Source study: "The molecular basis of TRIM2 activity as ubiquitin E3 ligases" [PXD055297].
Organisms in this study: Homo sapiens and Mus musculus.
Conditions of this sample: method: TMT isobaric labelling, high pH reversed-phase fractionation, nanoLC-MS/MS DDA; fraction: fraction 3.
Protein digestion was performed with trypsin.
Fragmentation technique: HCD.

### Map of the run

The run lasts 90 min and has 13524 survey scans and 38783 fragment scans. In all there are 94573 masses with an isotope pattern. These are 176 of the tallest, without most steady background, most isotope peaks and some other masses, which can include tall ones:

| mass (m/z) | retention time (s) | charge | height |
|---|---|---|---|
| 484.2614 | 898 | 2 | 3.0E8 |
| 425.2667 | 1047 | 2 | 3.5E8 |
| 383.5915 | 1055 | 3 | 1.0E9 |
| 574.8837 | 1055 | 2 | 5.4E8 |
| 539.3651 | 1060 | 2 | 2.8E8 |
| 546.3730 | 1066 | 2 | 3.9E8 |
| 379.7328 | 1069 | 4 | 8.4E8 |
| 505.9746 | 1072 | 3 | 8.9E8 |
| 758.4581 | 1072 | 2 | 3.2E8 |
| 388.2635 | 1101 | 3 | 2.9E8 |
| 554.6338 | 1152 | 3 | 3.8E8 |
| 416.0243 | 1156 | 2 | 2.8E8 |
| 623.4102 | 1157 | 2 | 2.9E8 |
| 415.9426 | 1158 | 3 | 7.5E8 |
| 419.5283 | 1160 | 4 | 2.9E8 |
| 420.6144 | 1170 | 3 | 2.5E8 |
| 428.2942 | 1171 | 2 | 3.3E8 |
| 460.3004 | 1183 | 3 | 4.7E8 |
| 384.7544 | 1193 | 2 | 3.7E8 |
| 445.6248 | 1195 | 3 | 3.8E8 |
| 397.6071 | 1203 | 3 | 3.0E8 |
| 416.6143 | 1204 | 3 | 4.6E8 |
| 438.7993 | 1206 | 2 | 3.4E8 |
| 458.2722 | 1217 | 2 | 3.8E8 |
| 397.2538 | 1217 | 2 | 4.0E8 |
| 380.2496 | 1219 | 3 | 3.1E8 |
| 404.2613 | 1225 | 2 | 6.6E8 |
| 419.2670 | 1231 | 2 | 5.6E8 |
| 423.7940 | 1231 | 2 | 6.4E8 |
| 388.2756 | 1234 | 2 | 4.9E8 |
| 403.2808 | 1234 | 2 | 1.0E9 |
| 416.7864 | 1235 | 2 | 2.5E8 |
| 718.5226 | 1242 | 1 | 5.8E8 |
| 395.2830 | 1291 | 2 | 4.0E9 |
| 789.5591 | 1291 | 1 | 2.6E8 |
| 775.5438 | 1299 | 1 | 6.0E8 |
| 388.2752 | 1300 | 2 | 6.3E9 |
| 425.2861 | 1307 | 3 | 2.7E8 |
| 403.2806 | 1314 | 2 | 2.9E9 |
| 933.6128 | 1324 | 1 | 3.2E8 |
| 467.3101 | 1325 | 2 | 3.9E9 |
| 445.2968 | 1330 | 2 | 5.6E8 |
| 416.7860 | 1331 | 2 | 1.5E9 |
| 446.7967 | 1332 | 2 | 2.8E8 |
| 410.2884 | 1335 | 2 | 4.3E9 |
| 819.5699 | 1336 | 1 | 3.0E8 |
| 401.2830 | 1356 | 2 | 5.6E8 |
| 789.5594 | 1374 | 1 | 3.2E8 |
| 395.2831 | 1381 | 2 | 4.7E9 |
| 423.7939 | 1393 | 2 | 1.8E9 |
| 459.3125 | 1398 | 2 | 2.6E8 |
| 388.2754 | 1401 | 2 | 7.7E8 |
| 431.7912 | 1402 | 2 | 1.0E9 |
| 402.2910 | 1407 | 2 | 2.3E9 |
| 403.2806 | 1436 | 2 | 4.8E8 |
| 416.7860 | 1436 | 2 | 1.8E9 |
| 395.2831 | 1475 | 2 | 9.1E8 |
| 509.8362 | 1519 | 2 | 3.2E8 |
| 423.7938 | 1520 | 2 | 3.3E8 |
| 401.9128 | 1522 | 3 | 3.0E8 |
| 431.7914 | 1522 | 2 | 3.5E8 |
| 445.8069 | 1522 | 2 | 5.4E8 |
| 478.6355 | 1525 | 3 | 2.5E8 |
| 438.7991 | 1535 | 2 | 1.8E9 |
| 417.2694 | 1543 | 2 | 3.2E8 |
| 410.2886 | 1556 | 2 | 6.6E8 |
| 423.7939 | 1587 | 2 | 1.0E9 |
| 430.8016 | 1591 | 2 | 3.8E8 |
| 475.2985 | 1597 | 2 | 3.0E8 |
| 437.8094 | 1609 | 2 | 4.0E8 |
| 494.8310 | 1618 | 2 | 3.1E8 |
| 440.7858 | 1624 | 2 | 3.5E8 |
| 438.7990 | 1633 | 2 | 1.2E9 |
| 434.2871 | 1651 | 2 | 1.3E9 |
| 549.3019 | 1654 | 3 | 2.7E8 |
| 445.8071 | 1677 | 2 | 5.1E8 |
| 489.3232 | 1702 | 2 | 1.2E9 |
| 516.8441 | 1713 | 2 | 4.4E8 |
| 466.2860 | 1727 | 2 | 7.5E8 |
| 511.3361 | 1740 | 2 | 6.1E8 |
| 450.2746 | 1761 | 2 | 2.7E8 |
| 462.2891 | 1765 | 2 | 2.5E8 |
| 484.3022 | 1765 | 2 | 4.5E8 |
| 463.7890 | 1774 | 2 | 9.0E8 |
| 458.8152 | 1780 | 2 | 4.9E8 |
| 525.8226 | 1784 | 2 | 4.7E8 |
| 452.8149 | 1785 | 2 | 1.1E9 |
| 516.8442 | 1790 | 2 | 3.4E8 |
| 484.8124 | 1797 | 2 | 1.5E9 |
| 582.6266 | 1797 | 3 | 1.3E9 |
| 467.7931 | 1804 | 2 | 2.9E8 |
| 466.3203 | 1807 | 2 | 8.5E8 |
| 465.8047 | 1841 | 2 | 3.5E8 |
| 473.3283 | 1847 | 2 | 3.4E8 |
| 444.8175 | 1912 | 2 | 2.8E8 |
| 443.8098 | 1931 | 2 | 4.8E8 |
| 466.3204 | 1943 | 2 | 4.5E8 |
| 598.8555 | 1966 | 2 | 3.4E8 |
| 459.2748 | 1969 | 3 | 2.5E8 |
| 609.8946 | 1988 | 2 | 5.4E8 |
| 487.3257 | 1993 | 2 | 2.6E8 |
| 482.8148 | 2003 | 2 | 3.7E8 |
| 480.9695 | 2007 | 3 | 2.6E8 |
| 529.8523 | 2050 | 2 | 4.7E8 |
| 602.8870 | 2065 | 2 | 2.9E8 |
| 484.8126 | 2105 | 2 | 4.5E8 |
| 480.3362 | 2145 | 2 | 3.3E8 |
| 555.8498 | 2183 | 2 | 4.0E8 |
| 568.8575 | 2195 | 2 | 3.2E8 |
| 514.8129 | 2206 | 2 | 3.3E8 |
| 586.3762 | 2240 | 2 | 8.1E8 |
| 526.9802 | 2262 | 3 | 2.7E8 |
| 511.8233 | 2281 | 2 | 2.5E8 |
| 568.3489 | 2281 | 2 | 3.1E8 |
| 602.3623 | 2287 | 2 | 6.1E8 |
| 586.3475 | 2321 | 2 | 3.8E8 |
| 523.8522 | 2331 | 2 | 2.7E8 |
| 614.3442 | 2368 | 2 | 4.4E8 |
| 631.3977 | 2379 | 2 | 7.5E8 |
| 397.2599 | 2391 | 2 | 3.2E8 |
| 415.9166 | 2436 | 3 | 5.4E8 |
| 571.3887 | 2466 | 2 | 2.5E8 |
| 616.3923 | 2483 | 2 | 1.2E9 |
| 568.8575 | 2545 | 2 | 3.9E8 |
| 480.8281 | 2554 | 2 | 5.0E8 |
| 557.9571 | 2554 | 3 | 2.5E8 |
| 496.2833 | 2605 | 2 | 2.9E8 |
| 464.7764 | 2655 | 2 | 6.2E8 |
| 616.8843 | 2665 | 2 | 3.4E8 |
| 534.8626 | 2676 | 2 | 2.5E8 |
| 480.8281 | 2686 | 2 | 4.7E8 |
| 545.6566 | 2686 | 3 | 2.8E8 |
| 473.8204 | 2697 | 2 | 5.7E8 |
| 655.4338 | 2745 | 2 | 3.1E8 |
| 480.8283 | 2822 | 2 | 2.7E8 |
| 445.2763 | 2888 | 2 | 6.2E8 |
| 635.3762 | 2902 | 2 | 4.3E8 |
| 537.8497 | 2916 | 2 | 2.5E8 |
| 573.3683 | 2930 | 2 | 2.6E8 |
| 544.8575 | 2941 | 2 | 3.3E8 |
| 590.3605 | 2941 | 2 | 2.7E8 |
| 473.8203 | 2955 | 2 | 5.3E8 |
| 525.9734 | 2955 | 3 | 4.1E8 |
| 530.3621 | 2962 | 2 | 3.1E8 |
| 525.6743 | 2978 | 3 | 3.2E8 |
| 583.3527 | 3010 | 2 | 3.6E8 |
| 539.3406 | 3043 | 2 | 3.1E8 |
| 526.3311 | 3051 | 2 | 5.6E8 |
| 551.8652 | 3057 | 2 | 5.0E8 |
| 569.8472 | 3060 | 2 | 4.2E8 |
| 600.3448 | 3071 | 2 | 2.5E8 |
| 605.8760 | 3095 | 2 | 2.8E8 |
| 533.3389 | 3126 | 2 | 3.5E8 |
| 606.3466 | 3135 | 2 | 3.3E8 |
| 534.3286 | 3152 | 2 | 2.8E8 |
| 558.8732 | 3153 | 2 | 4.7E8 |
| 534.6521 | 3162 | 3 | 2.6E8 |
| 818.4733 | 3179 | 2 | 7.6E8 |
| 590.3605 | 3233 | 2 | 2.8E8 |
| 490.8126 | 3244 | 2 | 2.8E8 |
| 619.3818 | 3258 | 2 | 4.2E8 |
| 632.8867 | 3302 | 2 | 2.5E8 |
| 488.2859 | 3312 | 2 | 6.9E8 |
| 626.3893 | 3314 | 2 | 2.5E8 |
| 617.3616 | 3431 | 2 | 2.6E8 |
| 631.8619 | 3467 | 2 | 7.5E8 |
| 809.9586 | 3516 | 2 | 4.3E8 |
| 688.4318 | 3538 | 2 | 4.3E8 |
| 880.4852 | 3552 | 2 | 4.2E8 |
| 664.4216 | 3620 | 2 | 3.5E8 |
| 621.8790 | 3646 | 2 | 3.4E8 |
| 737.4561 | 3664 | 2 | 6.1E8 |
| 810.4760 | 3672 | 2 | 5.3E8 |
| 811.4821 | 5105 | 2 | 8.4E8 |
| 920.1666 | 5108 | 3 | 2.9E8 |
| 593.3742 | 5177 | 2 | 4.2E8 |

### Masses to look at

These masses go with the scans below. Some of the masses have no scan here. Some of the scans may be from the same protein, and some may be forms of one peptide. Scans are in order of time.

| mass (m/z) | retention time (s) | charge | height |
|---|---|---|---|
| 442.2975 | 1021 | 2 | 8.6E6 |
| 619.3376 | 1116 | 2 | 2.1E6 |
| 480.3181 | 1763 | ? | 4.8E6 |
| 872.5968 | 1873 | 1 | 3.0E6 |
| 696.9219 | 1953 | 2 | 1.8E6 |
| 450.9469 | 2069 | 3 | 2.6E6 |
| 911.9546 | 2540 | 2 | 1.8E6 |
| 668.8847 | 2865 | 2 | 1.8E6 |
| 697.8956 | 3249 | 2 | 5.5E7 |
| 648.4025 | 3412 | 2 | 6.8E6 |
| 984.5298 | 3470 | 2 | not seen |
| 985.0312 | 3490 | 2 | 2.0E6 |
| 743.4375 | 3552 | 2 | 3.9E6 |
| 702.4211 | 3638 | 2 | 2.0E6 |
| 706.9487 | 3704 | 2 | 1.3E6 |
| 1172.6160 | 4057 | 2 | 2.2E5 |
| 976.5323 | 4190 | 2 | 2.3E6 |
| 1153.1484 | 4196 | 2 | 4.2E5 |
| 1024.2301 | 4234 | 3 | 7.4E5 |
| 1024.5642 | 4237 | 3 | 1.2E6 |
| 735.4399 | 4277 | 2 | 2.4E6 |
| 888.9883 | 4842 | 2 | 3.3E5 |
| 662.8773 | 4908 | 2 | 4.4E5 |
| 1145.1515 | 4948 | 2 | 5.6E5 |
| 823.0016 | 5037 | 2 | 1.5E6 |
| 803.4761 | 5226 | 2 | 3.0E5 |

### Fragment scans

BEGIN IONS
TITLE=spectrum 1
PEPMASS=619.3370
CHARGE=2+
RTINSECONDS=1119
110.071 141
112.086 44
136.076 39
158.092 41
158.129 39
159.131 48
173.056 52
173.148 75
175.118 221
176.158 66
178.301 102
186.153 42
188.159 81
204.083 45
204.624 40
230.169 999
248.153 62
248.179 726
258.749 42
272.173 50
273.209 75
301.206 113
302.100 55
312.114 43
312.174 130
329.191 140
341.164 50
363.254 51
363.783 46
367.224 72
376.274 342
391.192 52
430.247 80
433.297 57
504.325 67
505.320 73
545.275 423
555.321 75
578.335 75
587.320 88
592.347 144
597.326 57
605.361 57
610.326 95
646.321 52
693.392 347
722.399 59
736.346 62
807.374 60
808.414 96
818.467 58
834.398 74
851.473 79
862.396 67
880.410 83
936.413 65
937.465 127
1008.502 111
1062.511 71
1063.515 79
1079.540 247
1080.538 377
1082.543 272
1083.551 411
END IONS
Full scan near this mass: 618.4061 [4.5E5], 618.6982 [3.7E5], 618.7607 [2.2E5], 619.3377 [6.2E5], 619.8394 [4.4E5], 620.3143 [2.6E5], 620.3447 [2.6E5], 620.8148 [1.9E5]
Fragment annotation:
ion	m/z
intact tag	230.17
a1	273.21
b1	301.21
y1	376.27
b2	430.25
y2	505.32
b3	545.28
y3	592.35
prec-H2O²⁺	610.33
b4	646.32
y4	693.39
y5	808.41
a6	834.40
b6	862.40
y6	937.47
Rank 1: (+229.16)-AEDTSEK(+229.16)
Match probability: 0.99
Alternatives: none
From: Nuclear pore complex protein Nup50 (Nup50, Q9JIH2)

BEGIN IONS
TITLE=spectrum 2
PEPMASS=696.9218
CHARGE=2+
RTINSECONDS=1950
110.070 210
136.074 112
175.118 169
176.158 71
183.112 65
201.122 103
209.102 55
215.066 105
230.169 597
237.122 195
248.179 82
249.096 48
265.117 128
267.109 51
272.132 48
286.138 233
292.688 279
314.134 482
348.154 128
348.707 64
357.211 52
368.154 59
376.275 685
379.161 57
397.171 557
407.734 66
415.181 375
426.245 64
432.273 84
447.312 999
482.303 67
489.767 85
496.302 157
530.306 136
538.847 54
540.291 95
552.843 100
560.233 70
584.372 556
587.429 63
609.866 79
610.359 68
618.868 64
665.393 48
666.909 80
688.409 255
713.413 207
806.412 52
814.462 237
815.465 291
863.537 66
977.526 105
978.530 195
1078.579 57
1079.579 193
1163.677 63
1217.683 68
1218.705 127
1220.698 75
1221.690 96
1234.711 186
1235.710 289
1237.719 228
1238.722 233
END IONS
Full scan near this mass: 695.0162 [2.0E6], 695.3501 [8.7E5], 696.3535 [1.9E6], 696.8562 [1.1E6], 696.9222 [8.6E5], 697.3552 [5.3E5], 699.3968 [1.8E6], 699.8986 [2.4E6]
Fragment annotation:
ion	m/z
y1	175.12
intact tag	230.17
y2-NH3	272.13
b4²⁺	496.30
y4	530.31
b5²⁺	552.84
b1	587.43
b6²⁺	609.87
prec-NH3²⁺	688.41
y6	806.41
b3	863.54
b6	1218.71
Rank 1: (+229.16)-K(+229.16)FEQLNR
Match probability: 0.30
Alternatives: none
From: Cytochrome P450 1B1 (Cyp1b1, Q64429), if the peptide is right

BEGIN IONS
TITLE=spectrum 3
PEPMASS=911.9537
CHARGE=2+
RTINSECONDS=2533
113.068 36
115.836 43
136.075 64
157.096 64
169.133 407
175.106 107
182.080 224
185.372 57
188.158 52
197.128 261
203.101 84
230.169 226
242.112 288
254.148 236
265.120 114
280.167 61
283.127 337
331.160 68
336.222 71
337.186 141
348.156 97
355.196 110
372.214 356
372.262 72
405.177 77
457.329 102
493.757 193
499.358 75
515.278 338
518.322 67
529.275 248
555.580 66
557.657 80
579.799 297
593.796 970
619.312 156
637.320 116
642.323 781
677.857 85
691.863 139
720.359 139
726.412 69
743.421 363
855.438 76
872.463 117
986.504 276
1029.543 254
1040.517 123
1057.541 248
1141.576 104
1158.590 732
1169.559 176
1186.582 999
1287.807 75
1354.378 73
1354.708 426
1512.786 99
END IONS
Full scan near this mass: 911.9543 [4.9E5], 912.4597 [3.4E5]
Fragment annotation:
ion	m/z
immonium Y	136.08
int(VG)	157.10
int(PV-CO)	169.13
int(TT-CO)	175.11
y1	182.08
int(PV)	197.13
int(TT)	203.10
intact tag	230.17
int(PVG)	254.15
y2-H2O	265.12
y2	283.13
int(PVGT)	355.20
b7²⁺	529.28
b8²⁺	593.80
y6	637.32
b9²⁺	642.32
b11²⁺	720.36
b4	743.42
b5-NH3	855.44
b5	872.46
b6	986.50
a7	1029.54
b7-NH3	1040.52
b7	1057.54
a8	1158.59
b8-NH3	1169.56
b8	1186.58
Rank 1: (+229.16)-LREDENAEPVGTTY
Match probability: 0.99
Alternatives: none
From: Drebrin (Dbn1, Q9QXS6)

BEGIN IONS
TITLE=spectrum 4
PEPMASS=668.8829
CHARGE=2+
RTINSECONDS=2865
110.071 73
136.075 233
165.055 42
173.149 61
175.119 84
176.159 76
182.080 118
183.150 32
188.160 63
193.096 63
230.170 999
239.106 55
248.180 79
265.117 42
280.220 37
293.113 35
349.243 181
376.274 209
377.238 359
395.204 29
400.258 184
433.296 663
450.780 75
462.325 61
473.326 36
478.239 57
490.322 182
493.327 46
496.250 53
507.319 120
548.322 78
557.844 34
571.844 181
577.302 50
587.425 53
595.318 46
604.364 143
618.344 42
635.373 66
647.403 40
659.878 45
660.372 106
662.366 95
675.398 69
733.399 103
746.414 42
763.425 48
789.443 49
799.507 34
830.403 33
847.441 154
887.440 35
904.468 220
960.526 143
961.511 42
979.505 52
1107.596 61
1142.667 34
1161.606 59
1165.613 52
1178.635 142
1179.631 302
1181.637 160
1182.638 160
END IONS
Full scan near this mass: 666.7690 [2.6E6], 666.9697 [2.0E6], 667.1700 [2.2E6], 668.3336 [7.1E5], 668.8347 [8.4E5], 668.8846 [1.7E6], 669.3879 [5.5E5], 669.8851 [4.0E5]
Fragment annotation:
ion	m/z
intact tag	230.17
a1	349.24
y1	376.27
b1	377.24
y2	433.30
a2	462.33
b2	490.32
y3	548.32
b3	604.36
a4	647.40
prec-H2O²⁺	659.88
prec-NH3²⁺	660.37
y4	662.37
b4	675.40
y5	733.40
b5	789.44
y6	847.44
b6-NH3	887.44
b6	904.47
y7	960.53
Rank 1: (+229.16)-FLNANDGK(+229.16)
Match probability: 0.99
Alternatives: none
From: Neurobeachin (Nbea, Q9EPN1)

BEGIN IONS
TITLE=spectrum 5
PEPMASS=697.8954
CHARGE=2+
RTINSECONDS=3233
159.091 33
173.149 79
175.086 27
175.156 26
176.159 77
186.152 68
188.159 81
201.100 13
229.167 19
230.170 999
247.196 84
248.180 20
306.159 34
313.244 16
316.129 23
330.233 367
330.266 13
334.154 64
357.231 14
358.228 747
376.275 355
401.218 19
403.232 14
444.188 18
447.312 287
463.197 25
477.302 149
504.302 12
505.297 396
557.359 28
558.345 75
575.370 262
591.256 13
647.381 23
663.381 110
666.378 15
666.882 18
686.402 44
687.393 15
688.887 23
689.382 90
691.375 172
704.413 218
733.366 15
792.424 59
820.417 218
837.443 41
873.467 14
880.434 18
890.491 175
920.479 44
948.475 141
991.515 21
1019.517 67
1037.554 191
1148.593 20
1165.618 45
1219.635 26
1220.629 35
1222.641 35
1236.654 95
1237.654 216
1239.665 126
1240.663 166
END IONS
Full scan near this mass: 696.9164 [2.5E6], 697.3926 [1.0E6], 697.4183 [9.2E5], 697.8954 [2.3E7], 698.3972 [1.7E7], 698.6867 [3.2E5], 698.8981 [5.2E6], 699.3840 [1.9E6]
Fragment annotation:
ion	m/z
immonium W	159.09
intact tag	230.17
int(FW-CO)	306.16
int(WE)	316.13
a1	330.23
int(FW)	334.15
b1	358.23
y1	376.28
int(WEQ)	444.19
y2	447.31
int(FWE)	463.20
a2	477.30
b2	505.30
y3-H2O	557.36
y3-NH3	558.35
y3	575.37
int(FWEQ)	591.26
a3	663.38
y4-H2O	686.40
y4-NH3	687.39
prec-H2O²⁺	688.89
prec-NH3²⁺	689.38
b3	691.38
y4	704.41
a4	792.42
b4	820.42
y5-NH3	873.47
y5	890.49
a5	920.48
b5	948.48
a6	991.52
b6	1019.52
y6	1037.55
Rank 1: (+229.16)-QFWEQAK(+229.16)
Match probability: 0.99
Alternatives: none
From: Drebrin (Dbn1, Q9QXS6)

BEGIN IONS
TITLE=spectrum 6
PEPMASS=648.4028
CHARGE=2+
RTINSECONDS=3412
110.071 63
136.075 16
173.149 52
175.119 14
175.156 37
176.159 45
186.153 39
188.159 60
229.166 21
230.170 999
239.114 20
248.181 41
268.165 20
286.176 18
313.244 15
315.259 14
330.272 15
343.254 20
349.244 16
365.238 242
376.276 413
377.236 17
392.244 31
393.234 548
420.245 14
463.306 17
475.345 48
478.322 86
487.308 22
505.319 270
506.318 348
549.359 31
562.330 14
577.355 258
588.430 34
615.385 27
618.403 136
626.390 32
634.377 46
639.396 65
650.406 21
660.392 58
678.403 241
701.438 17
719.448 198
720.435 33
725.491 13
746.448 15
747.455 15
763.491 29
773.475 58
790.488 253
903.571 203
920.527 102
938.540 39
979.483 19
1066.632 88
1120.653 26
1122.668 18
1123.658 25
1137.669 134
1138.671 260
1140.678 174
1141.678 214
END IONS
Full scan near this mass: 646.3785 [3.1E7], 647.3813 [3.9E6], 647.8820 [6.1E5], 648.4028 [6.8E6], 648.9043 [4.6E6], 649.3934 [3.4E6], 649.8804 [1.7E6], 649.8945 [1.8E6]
Fragment annotation:
ion	m/z
immonium Y	136.08
intact tag	230.17
int(LAT-H2O)	268.17
int(LAT)	286.18
a1	365.24
y1	376.28
b1	393.23
a2	478.32
y2-H2O	487.31
y2	505.32
b2	506.32
a3	549.36
b3	577.36
y3	618.40
prec-H2O²⁺	639.40
a4	650.41
b4-H2O	660.39
b4	678.40
y4-H2O	701.44
y4	719.45
b5-H2O	773.48
y5	790.49
y6	903.57
b6	920.53
Rank 1: (+229.16)-YLATIEK(+229.16)
Match probability: 0.75
Alternatives: (+229.16)-YIATIEK(+229.16) [0.20]
The sequence fits with Ile and with Leu.
From: Nuclear pore complex protein Nup50 (Nup50, Q9JIH2) (or a close relative)

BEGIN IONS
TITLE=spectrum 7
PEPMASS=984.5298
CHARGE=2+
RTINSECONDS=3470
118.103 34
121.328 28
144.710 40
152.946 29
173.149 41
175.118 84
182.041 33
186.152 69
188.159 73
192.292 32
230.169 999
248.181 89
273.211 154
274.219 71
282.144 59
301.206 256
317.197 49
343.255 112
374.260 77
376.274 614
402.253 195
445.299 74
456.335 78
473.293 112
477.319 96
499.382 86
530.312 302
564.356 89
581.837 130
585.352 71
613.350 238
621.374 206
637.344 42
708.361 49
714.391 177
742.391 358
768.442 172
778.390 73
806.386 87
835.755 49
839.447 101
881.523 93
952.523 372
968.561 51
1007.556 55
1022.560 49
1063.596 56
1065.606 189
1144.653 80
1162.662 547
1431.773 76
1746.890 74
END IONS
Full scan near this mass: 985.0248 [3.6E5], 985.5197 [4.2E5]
Fragment annotation:
ion	m/z
intact tag	230.17
a1	273.21
int(PPS)	282.14
b1	301.21
a2	374.26
y1	376.27
b2	402.25
a3	445.30
b3	473.29
y2	477.32
b4	530.31
y3	564.36
y9²⁺	581.84
b5-CH4SO	613.35
y4	621.37
y10-H2O²⁺	637.34
b6-CH4SO	742.39
y5	768.44
a6	778.39
b6	806.39
b7-CH4SO	839.45
y6	881.52
prec-CH4SO²⁺	952.52
y7	968.56
y8	1065.61
y9-H2O	1144.65
y9	1162.66
Rank 1: (+229.16)-ATAGM(+15.99)EPPSLFGSTK(+229.16)
Match probability: 0.99
Alternatives: none
From: Nuclear pore complex protein Nup50 (Nup50, Q9JIH2)

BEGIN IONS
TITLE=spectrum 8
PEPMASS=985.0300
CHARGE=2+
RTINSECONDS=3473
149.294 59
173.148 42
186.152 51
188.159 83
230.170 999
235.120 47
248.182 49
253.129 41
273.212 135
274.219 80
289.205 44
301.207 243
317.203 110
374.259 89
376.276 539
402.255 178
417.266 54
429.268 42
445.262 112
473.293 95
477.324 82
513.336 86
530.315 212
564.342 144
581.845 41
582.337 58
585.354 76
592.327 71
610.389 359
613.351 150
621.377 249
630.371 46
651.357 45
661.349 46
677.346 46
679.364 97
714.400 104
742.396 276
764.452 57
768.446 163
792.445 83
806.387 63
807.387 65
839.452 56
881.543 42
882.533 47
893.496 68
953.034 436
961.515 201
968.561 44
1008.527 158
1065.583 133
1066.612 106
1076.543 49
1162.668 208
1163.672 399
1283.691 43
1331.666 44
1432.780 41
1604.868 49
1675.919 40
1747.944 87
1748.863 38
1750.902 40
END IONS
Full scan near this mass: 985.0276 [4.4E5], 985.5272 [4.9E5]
Fragment annotation:
ion	m/z
intact tag	230.17
a1	273.21
b1	301.21
a2	374.26
y1	376.28
b2	402.26
b3	473.29
y2	477.32
b4	530.32
b5-CH4SO	613.35
y4	621.38
b5	677.35
b6-CH4SO	742.40
y5	768.45
b6	806.39
b6 iso1	807.39
b7-CH4SO	839.45
y7	968.56
y9	1162.67
y9 iso1	1163.67
b11-CH4SO	1283.69
Rank 1: (+229.16)-ATAGM(+15.99)EPPSLFGSTK(+229.16) as its M+1 isotope
Match probability: 0.99
Alternatives: none
From: Nuclear pore complex protein Nup50 (Nup50, Q9JIH2)

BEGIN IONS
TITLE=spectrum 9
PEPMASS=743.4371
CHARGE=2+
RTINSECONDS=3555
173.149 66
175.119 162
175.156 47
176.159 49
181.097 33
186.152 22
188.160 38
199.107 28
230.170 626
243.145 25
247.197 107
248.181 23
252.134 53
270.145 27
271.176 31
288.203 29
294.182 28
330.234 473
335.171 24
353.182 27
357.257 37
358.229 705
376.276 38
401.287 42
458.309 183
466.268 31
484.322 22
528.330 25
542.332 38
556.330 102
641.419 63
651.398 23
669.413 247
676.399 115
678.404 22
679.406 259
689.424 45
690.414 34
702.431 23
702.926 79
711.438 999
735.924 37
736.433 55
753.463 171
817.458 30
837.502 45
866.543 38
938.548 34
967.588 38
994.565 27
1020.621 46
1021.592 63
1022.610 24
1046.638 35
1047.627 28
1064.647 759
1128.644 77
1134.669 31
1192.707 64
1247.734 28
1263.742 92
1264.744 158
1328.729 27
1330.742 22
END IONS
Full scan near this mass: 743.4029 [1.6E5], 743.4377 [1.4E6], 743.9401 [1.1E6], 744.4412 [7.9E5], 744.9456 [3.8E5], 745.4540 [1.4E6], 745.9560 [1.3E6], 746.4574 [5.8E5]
Fragment annotation:
ion	m/z
y1	175.12
intact tag	230.17
int(PAT-H2O)	252.13
int(PAT)	270.15
y2-NH3	271.18
y2	288.20
a1	330.23
b1	358.23
y3	401.29
y4-CH4SO	484.32
a3	528.33
b3	556.33
a4	641.42
b4-H2O	651.40
b4	669.41
prec-CH4SO²⁺	711.44
y7-CH4SO	753.46
y7	817.46
b6	837.50
y8-CH4SO	866.54
b7	938.55
y9-CH4SO	967.59
b8-CH4SO	1021.59
y10-CH4SO	1064.65
y10	1128.64
b9-CH4SO	1134.67
Rank 1: (+229.16)-QPTLPATM(+15.99)LIR
Match probability: 0.99
Alternatives: none
From: Nuclear pore complex protein Nup50 (Nup50, Q9JIH2)

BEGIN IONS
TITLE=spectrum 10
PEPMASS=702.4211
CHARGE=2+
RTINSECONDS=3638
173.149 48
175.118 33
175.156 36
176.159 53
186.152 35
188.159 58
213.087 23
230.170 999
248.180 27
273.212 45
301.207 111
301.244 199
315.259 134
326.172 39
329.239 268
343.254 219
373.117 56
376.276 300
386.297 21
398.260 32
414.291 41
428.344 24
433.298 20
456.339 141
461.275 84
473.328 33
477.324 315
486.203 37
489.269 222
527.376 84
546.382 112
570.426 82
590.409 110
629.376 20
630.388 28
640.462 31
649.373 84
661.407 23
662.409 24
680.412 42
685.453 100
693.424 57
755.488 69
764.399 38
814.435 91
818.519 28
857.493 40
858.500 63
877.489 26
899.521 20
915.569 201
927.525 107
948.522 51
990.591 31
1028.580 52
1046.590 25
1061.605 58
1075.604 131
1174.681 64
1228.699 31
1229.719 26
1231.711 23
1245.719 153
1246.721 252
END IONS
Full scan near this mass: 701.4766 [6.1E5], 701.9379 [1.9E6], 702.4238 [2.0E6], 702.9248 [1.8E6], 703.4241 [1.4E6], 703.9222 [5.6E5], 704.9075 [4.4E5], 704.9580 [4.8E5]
Fragment annotation:
ion	m/z
intact tag	230.17
a1	301.24
int(PDL)	326.17
b1	329.24
int(C(+57.02)PD)	373.12
y1	376.28
a2	461.28
y2	477.32
int(C(+57.02)PDL)	486.20
b2	489.27
y3	590.41
b5	814.44
y5	818.52
a6	899.52
y6	915.57
b6	927.53
y7	1075.60
Rank 1: (+229.16)-VC(+57.02)PDLLTK(+229.16)
Match probability: 0.99
Alternatives: none
From: Nucleolar pre-ribosomal-associated protein 1 (Urb1, Q571H0)

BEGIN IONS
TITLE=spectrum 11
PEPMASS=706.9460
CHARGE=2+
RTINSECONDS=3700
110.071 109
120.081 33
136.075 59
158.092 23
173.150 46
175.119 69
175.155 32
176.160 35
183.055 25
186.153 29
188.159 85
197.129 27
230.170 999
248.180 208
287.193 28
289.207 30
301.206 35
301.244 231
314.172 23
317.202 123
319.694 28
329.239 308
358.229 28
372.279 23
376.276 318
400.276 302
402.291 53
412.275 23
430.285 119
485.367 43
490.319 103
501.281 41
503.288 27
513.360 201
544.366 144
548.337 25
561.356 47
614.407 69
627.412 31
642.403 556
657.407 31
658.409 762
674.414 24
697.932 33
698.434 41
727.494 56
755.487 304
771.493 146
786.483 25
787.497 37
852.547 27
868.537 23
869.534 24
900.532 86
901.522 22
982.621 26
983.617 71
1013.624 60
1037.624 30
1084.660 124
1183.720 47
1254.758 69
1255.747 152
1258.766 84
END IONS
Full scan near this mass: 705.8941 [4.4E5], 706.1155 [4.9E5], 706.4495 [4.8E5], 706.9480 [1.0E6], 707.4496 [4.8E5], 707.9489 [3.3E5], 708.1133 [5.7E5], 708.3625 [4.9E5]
Fragment annotation:
ion	m/z
intact tag	230.17
a1	301.24
int(ALE)	314.17
b1	329.24
a2	372.28
y1	376.28
b2	400.28
a3	485.37
y2	490.32
b3	513.36
y3	561.36
a4	614.41
b4	642.40
y4	658.41
prec-NH3²⁺	698.43
a5	727.49
b5	755.49
y5	771.49
b6	852.55
y6	900.53
y7	1013.62
b8	1037.62
y8	1084.66
Rank 1: (+229.16)-VALELPANK(+229.16)
Match probability: 0.99
Alternatives: none
From: Nucleolar pre-ribosomal-associated protein 1 (Urb1, Q571H0)

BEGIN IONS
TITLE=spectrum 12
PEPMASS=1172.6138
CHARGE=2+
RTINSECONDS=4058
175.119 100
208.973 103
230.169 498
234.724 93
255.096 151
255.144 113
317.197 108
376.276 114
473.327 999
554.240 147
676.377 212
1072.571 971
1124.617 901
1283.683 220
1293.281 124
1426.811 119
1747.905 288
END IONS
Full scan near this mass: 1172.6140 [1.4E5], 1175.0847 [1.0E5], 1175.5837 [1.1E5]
Fragment annotation: none
Rank 1: no reliable match

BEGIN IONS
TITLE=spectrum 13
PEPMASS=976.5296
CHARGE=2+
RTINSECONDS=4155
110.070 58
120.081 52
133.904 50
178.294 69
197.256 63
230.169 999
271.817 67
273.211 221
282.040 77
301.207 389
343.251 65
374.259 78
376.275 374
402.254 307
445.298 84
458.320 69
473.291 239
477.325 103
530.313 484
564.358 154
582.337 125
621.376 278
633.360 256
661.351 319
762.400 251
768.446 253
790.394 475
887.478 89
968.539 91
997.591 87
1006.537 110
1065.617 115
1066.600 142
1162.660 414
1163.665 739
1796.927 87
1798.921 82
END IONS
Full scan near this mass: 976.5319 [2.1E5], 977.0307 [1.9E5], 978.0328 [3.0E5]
Against scan 7, this peptide measures about 16.00 Da lighter. Recurring here: that scan's b4, y1, y2, y3, y4, y5, y8 and y9. Shifted by that mass: scan 7's b6 to 790.39.
Fragment annotation:
ion	m/z
immonium F	120.08
intact tag	230.17
a1	273.21
b1	301.21
a2	374.26
y1	376.28
b2	402.25
a3	445.30
b3	473.29
y2	477.33
b4	530.31
y3	564.36
y4	621.38
a5	633.36
b5	661.35
a6	762.40
y5	768.45
b6	790.39
y8	1065.62
y9	1162.66
Rank 1: (+229.16)-ATAGMEPPSLFGSTK(+229.16)
Match probability: 0.99
Alternatives: none
From: Nuclear pore complex protein Nup50 (Nup50, Q9JIH2)

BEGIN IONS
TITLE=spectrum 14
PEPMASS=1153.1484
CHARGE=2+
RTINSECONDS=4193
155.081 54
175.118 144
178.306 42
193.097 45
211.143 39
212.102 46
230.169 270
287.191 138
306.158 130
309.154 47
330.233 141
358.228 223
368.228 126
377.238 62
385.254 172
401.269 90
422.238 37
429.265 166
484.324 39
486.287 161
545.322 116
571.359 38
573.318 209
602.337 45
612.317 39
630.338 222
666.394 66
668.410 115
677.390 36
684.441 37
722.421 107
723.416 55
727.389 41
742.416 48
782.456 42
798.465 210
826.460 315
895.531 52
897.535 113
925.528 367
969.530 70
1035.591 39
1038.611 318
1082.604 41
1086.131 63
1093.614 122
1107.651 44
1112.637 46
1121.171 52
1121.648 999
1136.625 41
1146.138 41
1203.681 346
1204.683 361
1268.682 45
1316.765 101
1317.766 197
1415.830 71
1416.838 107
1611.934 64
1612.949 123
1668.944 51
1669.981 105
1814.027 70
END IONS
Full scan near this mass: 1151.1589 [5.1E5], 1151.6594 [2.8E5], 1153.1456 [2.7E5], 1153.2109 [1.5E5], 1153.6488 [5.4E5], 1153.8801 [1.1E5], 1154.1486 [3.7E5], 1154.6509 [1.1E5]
Fragment annotation:
ion	m/z
y1	175.12
intact tag	230.17
b1	287.19
a2	330.23
b2	358.23
y3-NH3	368.23
y3	385.25
a3	401.27
b3	429.27
y4	484.32
b4	486.29
a5	545.32
y5	571.36
b5	573.32
b6	630.34
y6	668.41
b7	727.39
y7	782.46
a8	798.47
b8	826.46
y8	895.53
a9	897.54
b9	925.53
y10-CH4SO	1035.59
b10	1038.61
y12-CH4SO	1203.68
y12-CH4SO iso1	1204.68
y13-CH4SO	1316.77
y14-CH4SO	1415.83
y14-CH4SO iso1	1416.84
Rank 1: (+229.16)-GAAGSGPVVLPAGM(+15.99)INPSVPIR
Match probability: 0.99
Alternatives: none
From: Neurobeachin (Nbea, Q9EPN1)

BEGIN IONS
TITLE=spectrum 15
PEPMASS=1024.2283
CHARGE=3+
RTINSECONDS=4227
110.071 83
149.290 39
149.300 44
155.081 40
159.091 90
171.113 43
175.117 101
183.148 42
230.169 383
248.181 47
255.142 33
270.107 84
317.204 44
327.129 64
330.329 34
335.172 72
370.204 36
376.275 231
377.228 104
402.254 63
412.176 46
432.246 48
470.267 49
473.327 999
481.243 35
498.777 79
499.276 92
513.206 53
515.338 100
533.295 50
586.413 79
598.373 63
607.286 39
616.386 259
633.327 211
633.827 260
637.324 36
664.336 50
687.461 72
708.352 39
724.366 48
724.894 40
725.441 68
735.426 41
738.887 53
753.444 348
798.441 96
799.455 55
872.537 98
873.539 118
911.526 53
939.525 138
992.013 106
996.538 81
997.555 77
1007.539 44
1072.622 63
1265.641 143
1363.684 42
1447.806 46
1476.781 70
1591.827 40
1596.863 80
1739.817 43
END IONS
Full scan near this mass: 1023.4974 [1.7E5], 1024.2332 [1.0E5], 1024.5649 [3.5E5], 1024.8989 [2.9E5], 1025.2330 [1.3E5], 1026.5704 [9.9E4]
Fragment annotation:
ion	m/z
immonium H	110.07
int(GP)	155.08
immonium W	159.09
intact tag	230.17
int(PGD)	270.11
int(GPGD)	327.13
y1	376.28
b5²⁺	377.23
b2	402.25
b6²⁺	470.27
y2	473.33
int(PGPTQ)	481.24
b7²⁺	498.78
b7²⁺ iso1	499.28
b3	515.34
y3	586.41
b4-H2O	598.37
b4	616.39
b10²⁺	633.33
b10²⁺ iso1	633.83
y4	687.46
b5-H2O	735.43
b5	753.44
y14²⁺	798.44
y6	872.54
a6	911.53
b6	939.53
b7	996.54
b10	1265.64
Rank 1: (+229.16)-ATLTHWGPGDPLPGPTQGSVGQTIPK(+229.16)
Match probability: 0.99
Alternatives: none
From: Nucleolar pre-ribosomal-associated protein 1 (Urb1, Q571H0)

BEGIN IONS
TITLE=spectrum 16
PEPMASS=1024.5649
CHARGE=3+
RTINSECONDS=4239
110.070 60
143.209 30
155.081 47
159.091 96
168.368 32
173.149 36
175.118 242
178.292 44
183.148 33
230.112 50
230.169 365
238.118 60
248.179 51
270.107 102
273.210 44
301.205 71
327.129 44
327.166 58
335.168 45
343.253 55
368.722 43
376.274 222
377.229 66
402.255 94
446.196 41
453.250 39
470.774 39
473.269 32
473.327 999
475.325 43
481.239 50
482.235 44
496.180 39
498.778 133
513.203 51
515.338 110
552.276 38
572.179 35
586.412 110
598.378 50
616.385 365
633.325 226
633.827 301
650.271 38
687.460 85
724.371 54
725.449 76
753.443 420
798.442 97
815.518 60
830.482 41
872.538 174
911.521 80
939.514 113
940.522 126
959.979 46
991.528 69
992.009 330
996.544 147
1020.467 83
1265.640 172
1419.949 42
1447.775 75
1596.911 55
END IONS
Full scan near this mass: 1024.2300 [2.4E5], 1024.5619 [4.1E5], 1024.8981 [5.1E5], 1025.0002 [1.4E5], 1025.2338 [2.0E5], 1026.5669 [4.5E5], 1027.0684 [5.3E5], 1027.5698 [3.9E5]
Fragment annotation:
ion	m/z
immonium H	110.07
int(GP)	155.08
immonium W	159.09
int(TQ)	230.11
intact tag	230.17
int(PGD)	270.11
a1	273.21
b1	301.21
int(GPGD)	327.13
int(PTQ)	327.17
y1	376.27
b5²⁺	377.23
b2	402.26
y2	473.33
int(PGPTQ)	481.24
b7²⁺	498.78
b3	515.34
y3	586.41
b4-H2O	598.38
b4	616.39
b10²⁺	633.33
b10²⁺ iso1	633.83
y4	687.46
a5	725.45
b5	753.44
y14²⁺	798.44
y5	815.52
y6	872.54
a6	911.52
b6	939.51
b6 iso1	940.52
b7	996.54
b10	1265.64
Rank 1: (+229.16)-ATLTHWGPGDPLPGPTQGSVGQTIPK(+229.16) as its M+1 isotope
Match probability: 0.99
Alternatives: none
From: Nucleolar pre-ribosomal-associated protein 1 (Urb1, Q571H0)

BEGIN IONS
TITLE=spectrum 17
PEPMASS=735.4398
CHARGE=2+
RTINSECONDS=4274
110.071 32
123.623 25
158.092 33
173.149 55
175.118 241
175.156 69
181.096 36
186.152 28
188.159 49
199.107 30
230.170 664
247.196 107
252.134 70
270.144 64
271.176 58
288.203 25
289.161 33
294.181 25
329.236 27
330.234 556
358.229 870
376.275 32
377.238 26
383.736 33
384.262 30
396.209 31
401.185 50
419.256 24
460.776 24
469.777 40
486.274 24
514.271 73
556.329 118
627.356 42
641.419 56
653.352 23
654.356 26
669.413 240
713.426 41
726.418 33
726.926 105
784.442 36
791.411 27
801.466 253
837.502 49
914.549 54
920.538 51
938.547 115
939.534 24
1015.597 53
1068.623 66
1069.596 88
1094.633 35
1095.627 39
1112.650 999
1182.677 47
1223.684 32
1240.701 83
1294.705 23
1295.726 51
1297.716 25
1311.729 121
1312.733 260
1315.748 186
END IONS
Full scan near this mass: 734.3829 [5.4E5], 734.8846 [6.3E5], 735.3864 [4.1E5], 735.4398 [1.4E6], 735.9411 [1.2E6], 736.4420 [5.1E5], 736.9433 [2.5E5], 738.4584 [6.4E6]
Compared with scan 9, this peptide measures about 15.99 Da lighter. Shared peaks include that scan's b1, b3, b4, b6, b7, y1 and y2. Shifted by that mass: scan 9's y7 to 801.47, y10 to 1112.65.
Fragment annotation:
ion	m/z
y1-NH3	158.09
y1	175.12
int(PT-H2O)	181.10
int(PT)	199.11
intact tag	230.17
int(PAT-H2O)	252.13
int(PAT)	270.14
y2-NH3	271.18
y2	288.20
a1	330.23
b1	358.23
y3-NH3	384.26
int(PATM)	401.19
int(PATML)	514.27
b3	556.33
int(PATMLI)	627.36
a4	641.42
b4	669.41
prec-NH3²⁺	726.93
y7-NH3	784.44
y7	801.47
b6	837.50
y8	914.55
b7-H2O	920.54
b7	938.55
y9	1015.60
b8	1069.60
y10-H2O	1094.63
y10-NH3	1095.63
y10	1112.65
b9	1182.68
Rank 1: (+229.16)-QPTLPATMLIR
Match probability: 0.99
Alternatives: none
From: Nuclear pore complex protein Nup50 (Nup50, Q9JIH2)

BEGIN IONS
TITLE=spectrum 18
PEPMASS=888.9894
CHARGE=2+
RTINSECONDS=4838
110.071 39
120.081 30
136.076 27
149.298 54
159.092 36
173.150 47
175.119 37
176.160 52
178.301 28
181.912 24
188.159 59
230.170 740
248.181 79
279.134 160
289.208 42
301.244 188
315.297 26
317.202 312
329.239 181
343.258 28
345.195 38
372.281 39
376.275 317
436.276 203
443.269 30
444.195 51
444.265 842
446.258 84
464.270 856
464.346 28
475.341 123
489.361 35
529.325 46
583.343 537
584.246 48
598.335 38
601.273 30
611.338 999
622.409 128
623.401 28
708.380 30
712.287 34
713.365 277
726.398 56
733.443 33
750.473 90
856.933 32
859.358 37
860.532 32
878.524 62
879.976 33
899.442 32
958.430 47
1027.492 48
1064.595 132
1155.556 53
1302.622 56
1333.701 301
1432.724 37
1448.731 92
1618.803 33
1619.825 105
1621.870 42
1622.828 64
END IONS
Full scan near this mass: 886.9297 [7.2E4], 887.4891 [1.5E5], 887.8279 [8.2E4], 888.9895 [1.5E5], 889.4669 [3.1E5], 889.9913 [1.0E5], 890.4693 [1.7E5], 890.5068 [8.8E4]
Fragment annotation:
ion	m/z
immonium F	120.08
immonium W	159.09
intact tag	230.17
a1	301.24
b1	329.24
y1	376.28
b2	444.27
y2	475.34
int(PGDWQ)	584.25
b4	598.34
y3	622.41
b5	713.37
y4-NH3	733.44
y4	750.47
y5	878.52
prec-H2O²⁺	879.98
b6	899.44
b7	1027.49
y6	1064.60
b8	1155.56
b9	1302.62
y9	1333.70
y10	1448.73
Rank 1: (+229.16)-VDPGDWQQFVK(+229.16)
Match probability: 0.99
Alternatives: none
From: Nucleolar pre-ribosomal-associated protein 1 (Urb1, Q571H0)

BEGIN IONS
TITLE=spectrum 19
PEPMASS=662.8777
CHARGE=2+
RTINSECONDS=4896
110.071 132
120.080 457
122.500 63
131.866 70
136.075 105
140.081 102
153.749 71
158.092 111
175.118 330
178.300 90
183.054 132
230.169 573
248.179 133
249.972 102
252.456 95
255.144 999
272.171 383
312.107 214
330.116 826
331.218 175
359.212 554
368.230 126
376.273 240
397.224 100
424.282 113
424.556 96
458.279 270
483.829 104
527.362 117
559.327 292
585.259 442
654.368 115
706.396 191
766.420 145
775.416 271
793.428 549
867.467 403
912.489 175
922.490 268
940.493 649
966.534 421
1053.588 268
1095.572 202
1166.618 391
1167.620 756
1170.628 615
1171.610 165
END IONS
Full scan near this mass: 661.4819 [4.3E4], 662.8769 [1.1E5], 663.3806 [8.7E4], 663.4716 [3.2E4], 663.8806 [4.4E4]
Fragment annotation:
ion	m/z
immonium F	120.08
y1-NH3	158.09
y1	175.12
intact tag	230.17
y2-NH3	255.14
y2	272.17
a1	331.22
b1	359.21
y3-NH3	368.23
b2	458.28
b3	559.33
prec-NH3²⁺	654.37
b4	706.40
y6	766.42
b5-H2O	775.42
b5	793.43
y7	867.47
b6-H2O	922.49
b6	940.49
y8	966.53
b7	1053.59
Rank 1: (+229.16)-EVTFSFLPR
Match probability: 0.95
Alternatives: none
From: Nucleolar pre-ribosomal-associated protein 1 (Urb1, Q571H0)

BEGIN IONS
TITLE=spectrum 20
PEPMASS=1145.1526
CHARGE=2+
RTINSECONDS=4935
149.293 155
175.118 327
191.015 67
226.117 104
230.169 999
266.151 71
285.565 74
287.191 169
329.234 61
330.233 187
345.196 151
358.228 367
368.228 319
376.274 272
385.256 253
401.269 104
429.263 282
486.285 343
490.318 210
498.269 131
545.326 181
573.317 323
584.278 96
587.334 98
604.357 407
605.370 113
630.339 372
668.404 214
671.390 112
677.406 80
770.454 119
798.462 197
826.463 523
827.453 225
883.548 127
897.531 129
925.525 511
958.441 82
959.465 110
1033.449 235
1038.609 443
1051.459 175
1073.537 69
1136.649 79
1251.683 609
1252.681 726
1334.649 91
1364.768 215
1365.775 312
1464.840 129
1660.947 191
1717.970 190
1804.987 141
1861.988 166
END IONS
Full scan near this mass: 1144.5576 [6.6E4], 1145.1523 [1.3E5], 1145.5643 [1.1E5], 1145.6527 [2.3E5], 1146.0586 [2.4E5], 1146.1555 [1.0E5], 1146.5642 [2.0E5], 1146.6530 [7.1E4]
Against scan 14, the neutral mass is about 15.99 Da lighter. The peaks in common include scan 14's b5, b6, b8, b9, b10, y1, y3 and y6.
Fragment annotation:
ion	m/z
y1	175.12
int(PAG)	226.12
intact tag	230.17
b1	287.19
a2	330.23
b2	358.23
y3-NH3	368.23
y3	385.26
a3	401.27
b3	429.26
b4	486.29
a5	545.33
b5	573.32
b6	630.34
y6	668.40
a8	798.46
b8	826.46
a9	897.53
b9	925.53
b10	1038.61
y12	1251.68
y12 iso1	1252.68
y13	1364.77
y13 iso1	1365.78
Rank 1: (+229.16)-GAAGSGPVVLPAGMINPSVPIR
Match probability: 0.99
Alternatives: none
From: Neurobeachin (Nbea, Q9EPN1)

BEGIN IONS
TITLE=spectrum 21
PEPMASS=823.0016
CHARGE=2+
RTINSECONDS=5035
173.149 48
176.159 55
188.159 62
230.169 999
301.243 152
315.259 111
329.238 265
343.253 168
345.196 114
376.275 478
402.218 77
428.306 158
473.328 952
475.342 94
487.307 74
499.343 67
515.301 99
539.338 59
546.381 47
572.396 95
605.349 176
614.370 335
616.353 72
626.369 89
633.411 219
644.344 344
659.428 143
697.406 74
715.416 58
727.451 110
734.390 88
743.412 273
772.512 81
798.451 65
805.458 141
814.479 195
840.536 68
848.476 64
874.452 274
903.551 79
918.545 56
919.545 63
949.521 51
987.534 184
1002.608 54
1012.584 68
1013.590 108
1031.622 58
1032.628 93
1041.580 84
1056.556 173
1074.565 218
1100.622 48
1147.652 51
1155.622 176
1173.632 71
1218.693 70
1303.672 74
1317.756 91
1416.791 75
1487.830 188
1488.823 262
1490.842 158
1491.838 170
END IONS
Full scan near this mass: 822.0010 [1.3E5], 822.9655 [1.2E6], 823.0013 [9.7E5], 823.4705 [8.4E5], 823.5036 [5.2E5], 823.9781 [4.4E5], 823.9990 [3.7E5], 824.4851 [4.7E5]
Fragment annotation:
ion	m/z
intact tag	230.17
a1	301.24
b1	329.24
y1	376.28
b2	428.31
y2	475.34
b3	499.34
y3	546.38
b4	614.37
y4	633.41
b5	727.45
y6	805.46
prec-NH3²⁺	814.48
b6	840.54
y7	918.55
y7 iso1	919.55
b8	1012.58
y8	1031.62
Rank 1: (+229.16)-VVADLLGDSAVK(+229.16)
Match probability: 0.99
Alternatives: none
From: Nucleolar pre-ribosomal-associated protein 1 (Urb1, Q571H0)

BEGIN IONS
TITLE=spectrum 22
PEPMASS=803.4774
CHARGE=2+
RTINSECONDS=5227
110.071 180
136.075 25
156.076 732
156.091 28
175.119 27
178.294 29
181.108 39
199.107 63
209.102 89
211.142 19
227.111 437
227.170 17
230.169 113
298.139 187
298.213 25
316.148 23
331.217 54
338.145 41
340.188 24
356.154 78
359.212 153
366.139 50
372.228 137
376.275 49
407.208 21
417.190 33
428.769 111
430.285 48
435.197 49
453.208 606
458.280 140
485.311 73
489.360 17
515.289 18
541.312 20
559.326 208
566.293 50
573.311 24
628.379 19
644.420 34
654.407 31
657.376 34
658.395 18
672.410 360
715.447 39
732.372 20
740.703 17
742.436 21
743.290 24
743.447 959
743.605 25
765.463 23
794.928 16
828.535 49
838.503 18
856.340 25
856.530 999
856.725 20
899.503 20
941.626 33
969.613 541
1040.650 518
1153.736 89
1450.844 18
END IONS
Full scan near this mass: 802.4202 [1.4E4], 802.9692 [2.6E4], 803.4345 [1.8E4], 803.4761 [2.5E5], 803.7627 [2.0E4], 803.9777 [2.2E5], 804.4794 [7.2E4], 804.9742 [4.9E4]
Fragment annotation:
ion	m/z
immonium H	110.07
y1	156.08
y2-H2O	209.10
int(LP)	211.14
y2	227.11
intact tag	230.17
int(PEA)	298.14
int(LAL)	298.21
a1	331.22
y3-H2O	338.15
y3	356.15
b1	359.21
a2	430.29
y4-H2O	435.20
y4	453.21
b2	458.28
b3-H2O	541.31
b3	559.33
y5	566.29
b4	672.41
a5	715.45
b5	743.45
a6	828.54
b6	856.53
b7	969.61
b8	1040.65
b9	1153.74
Rank 1: (+229.16)-EVTLALLALPEAH
Match probability: 0.99
Alternatives: none
From: Nucleolar pre-ribosomal-associated protein 1 (Urb1, Q571H0)

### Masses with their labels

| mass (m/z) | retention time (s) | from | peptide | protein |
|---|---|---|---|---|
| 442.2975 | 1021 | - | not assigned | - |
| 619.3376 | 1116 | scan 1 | (+229.16)-AEDTSEK(+229.16) | Nup50 |
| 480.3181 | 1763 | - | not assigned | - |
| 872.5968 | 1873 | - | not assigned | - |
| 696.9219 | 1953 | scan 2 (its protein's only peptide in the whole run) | (+229.16)-K(+229.16)FEQLNR (only a guess) | Cyp1b1, if the peptide is right (rests on one peptide) |
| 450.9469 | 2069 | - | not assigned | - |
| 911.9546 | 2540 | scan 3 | (+229.16)-LREDENAEPVGTTY | Dbn1 |
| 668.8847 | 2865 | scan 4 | (+229.16)-FLNANDGK(+229.16) | Nbea |
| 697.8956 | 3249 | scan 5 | (+229.16)-QFWEQAK(+229.16) | Dbn1 |
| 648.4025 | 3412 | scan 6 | (+229.16)-YLATIEK(+229.16) (I or L uncertain) | Nup50 (or a close relative) |
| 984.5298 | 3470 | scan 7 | (+229.16)-ATAGM(+15.99)EPPSLFGSTK(+229.16) | Nup50 |
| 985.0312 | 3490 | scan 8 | (+229.16)-ATAGM(+15.99)EPPSLFGSTK(+229.16) as its M+1 isotope | Nup50 |
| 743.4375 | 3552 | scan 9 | (+229.16)-QPTLPATM(+15.99)LIR | Nup50 |
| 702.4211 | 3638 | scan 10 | (+229.16)-VC(+57.02)PDLLTK(+229.16) | Urb1 |
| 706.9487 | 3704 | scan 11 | (+229.16)-VALELPANK(+229.16) | Urb1 |
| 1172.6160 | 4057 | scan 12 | not assigned | - |
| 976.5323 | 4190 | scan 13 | (+229.16)-ATAGMEPPSLFGSTK(+229.16) | Nup50 |
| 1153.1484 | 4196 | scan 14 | (+229.16)-GAAGSGPVVLPAGM(+15.99)INPSVPIR | Nbea |
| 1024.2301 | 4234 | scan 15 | (+229.16)-ATLTHWGPGDPLPGPTQGSVGQTIPK(+229.16) | Urb1 |
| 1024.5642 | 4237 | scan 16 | (+229.16)-ATLTHWGPGDPLPGPTQGSVGQTIPK(+229.16) as its M+1 isotope | Urb1 |
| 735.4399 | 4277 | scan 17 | (+229.16)-QPTLPATMLIR | Nup50 |
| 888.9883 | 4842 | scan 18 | (+229.16)-VDPGDWQQFVK(+229.16) | Urb1 |
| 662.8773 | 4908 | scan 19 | (+229.16)-EVTFSFLPR | Urb1 |
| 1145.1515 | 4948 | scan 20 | (+229.16)-GAAGSGPVVLPAGMINPSVPIR | Nbea |
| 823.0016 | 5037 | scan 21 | (+229.16)-VVADLLGDSAVK(+229.16) | Urb1 |
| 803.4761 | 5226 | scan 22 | (+229.16)-EVTLALLALPEAH | Urb1 |

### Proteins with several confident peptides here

- Scans 1, 6, 7, 8, 9, 13 and 17: 4 peptides of Nuclear pore complex protein Nup50 (Nup50, Q9JIH2). These scans cover residues 192-198, 215-229, 243-249 and 436-446 of its 466 residues. 1 of the peptides could also come from a close relative.
- Scans 3 and 5: 2 peptides of Drebrin (Dbn1, Q9QXS6). These scans cover residues 150-163 and 179-185 of its 706 residues.
- Scans 4, 14 and 20: 2 peptides of Neurobeachin (Nbea, Q9EPN1). These scans cover residues 37-58 and 2389-2396 of its 2936 residues.
- Scans 10, 11, 15, 16, 18, 19, 21 and 22: 7 peptides of Nucleolar pre-ribosomal-associated protein 1 (Urb1, Q571H0). These scans cover residues 366-373, 377-385, 608-616, 1120-1132, 1422-1432, 2060-2085 and 2134-2145 of its 2274 residues.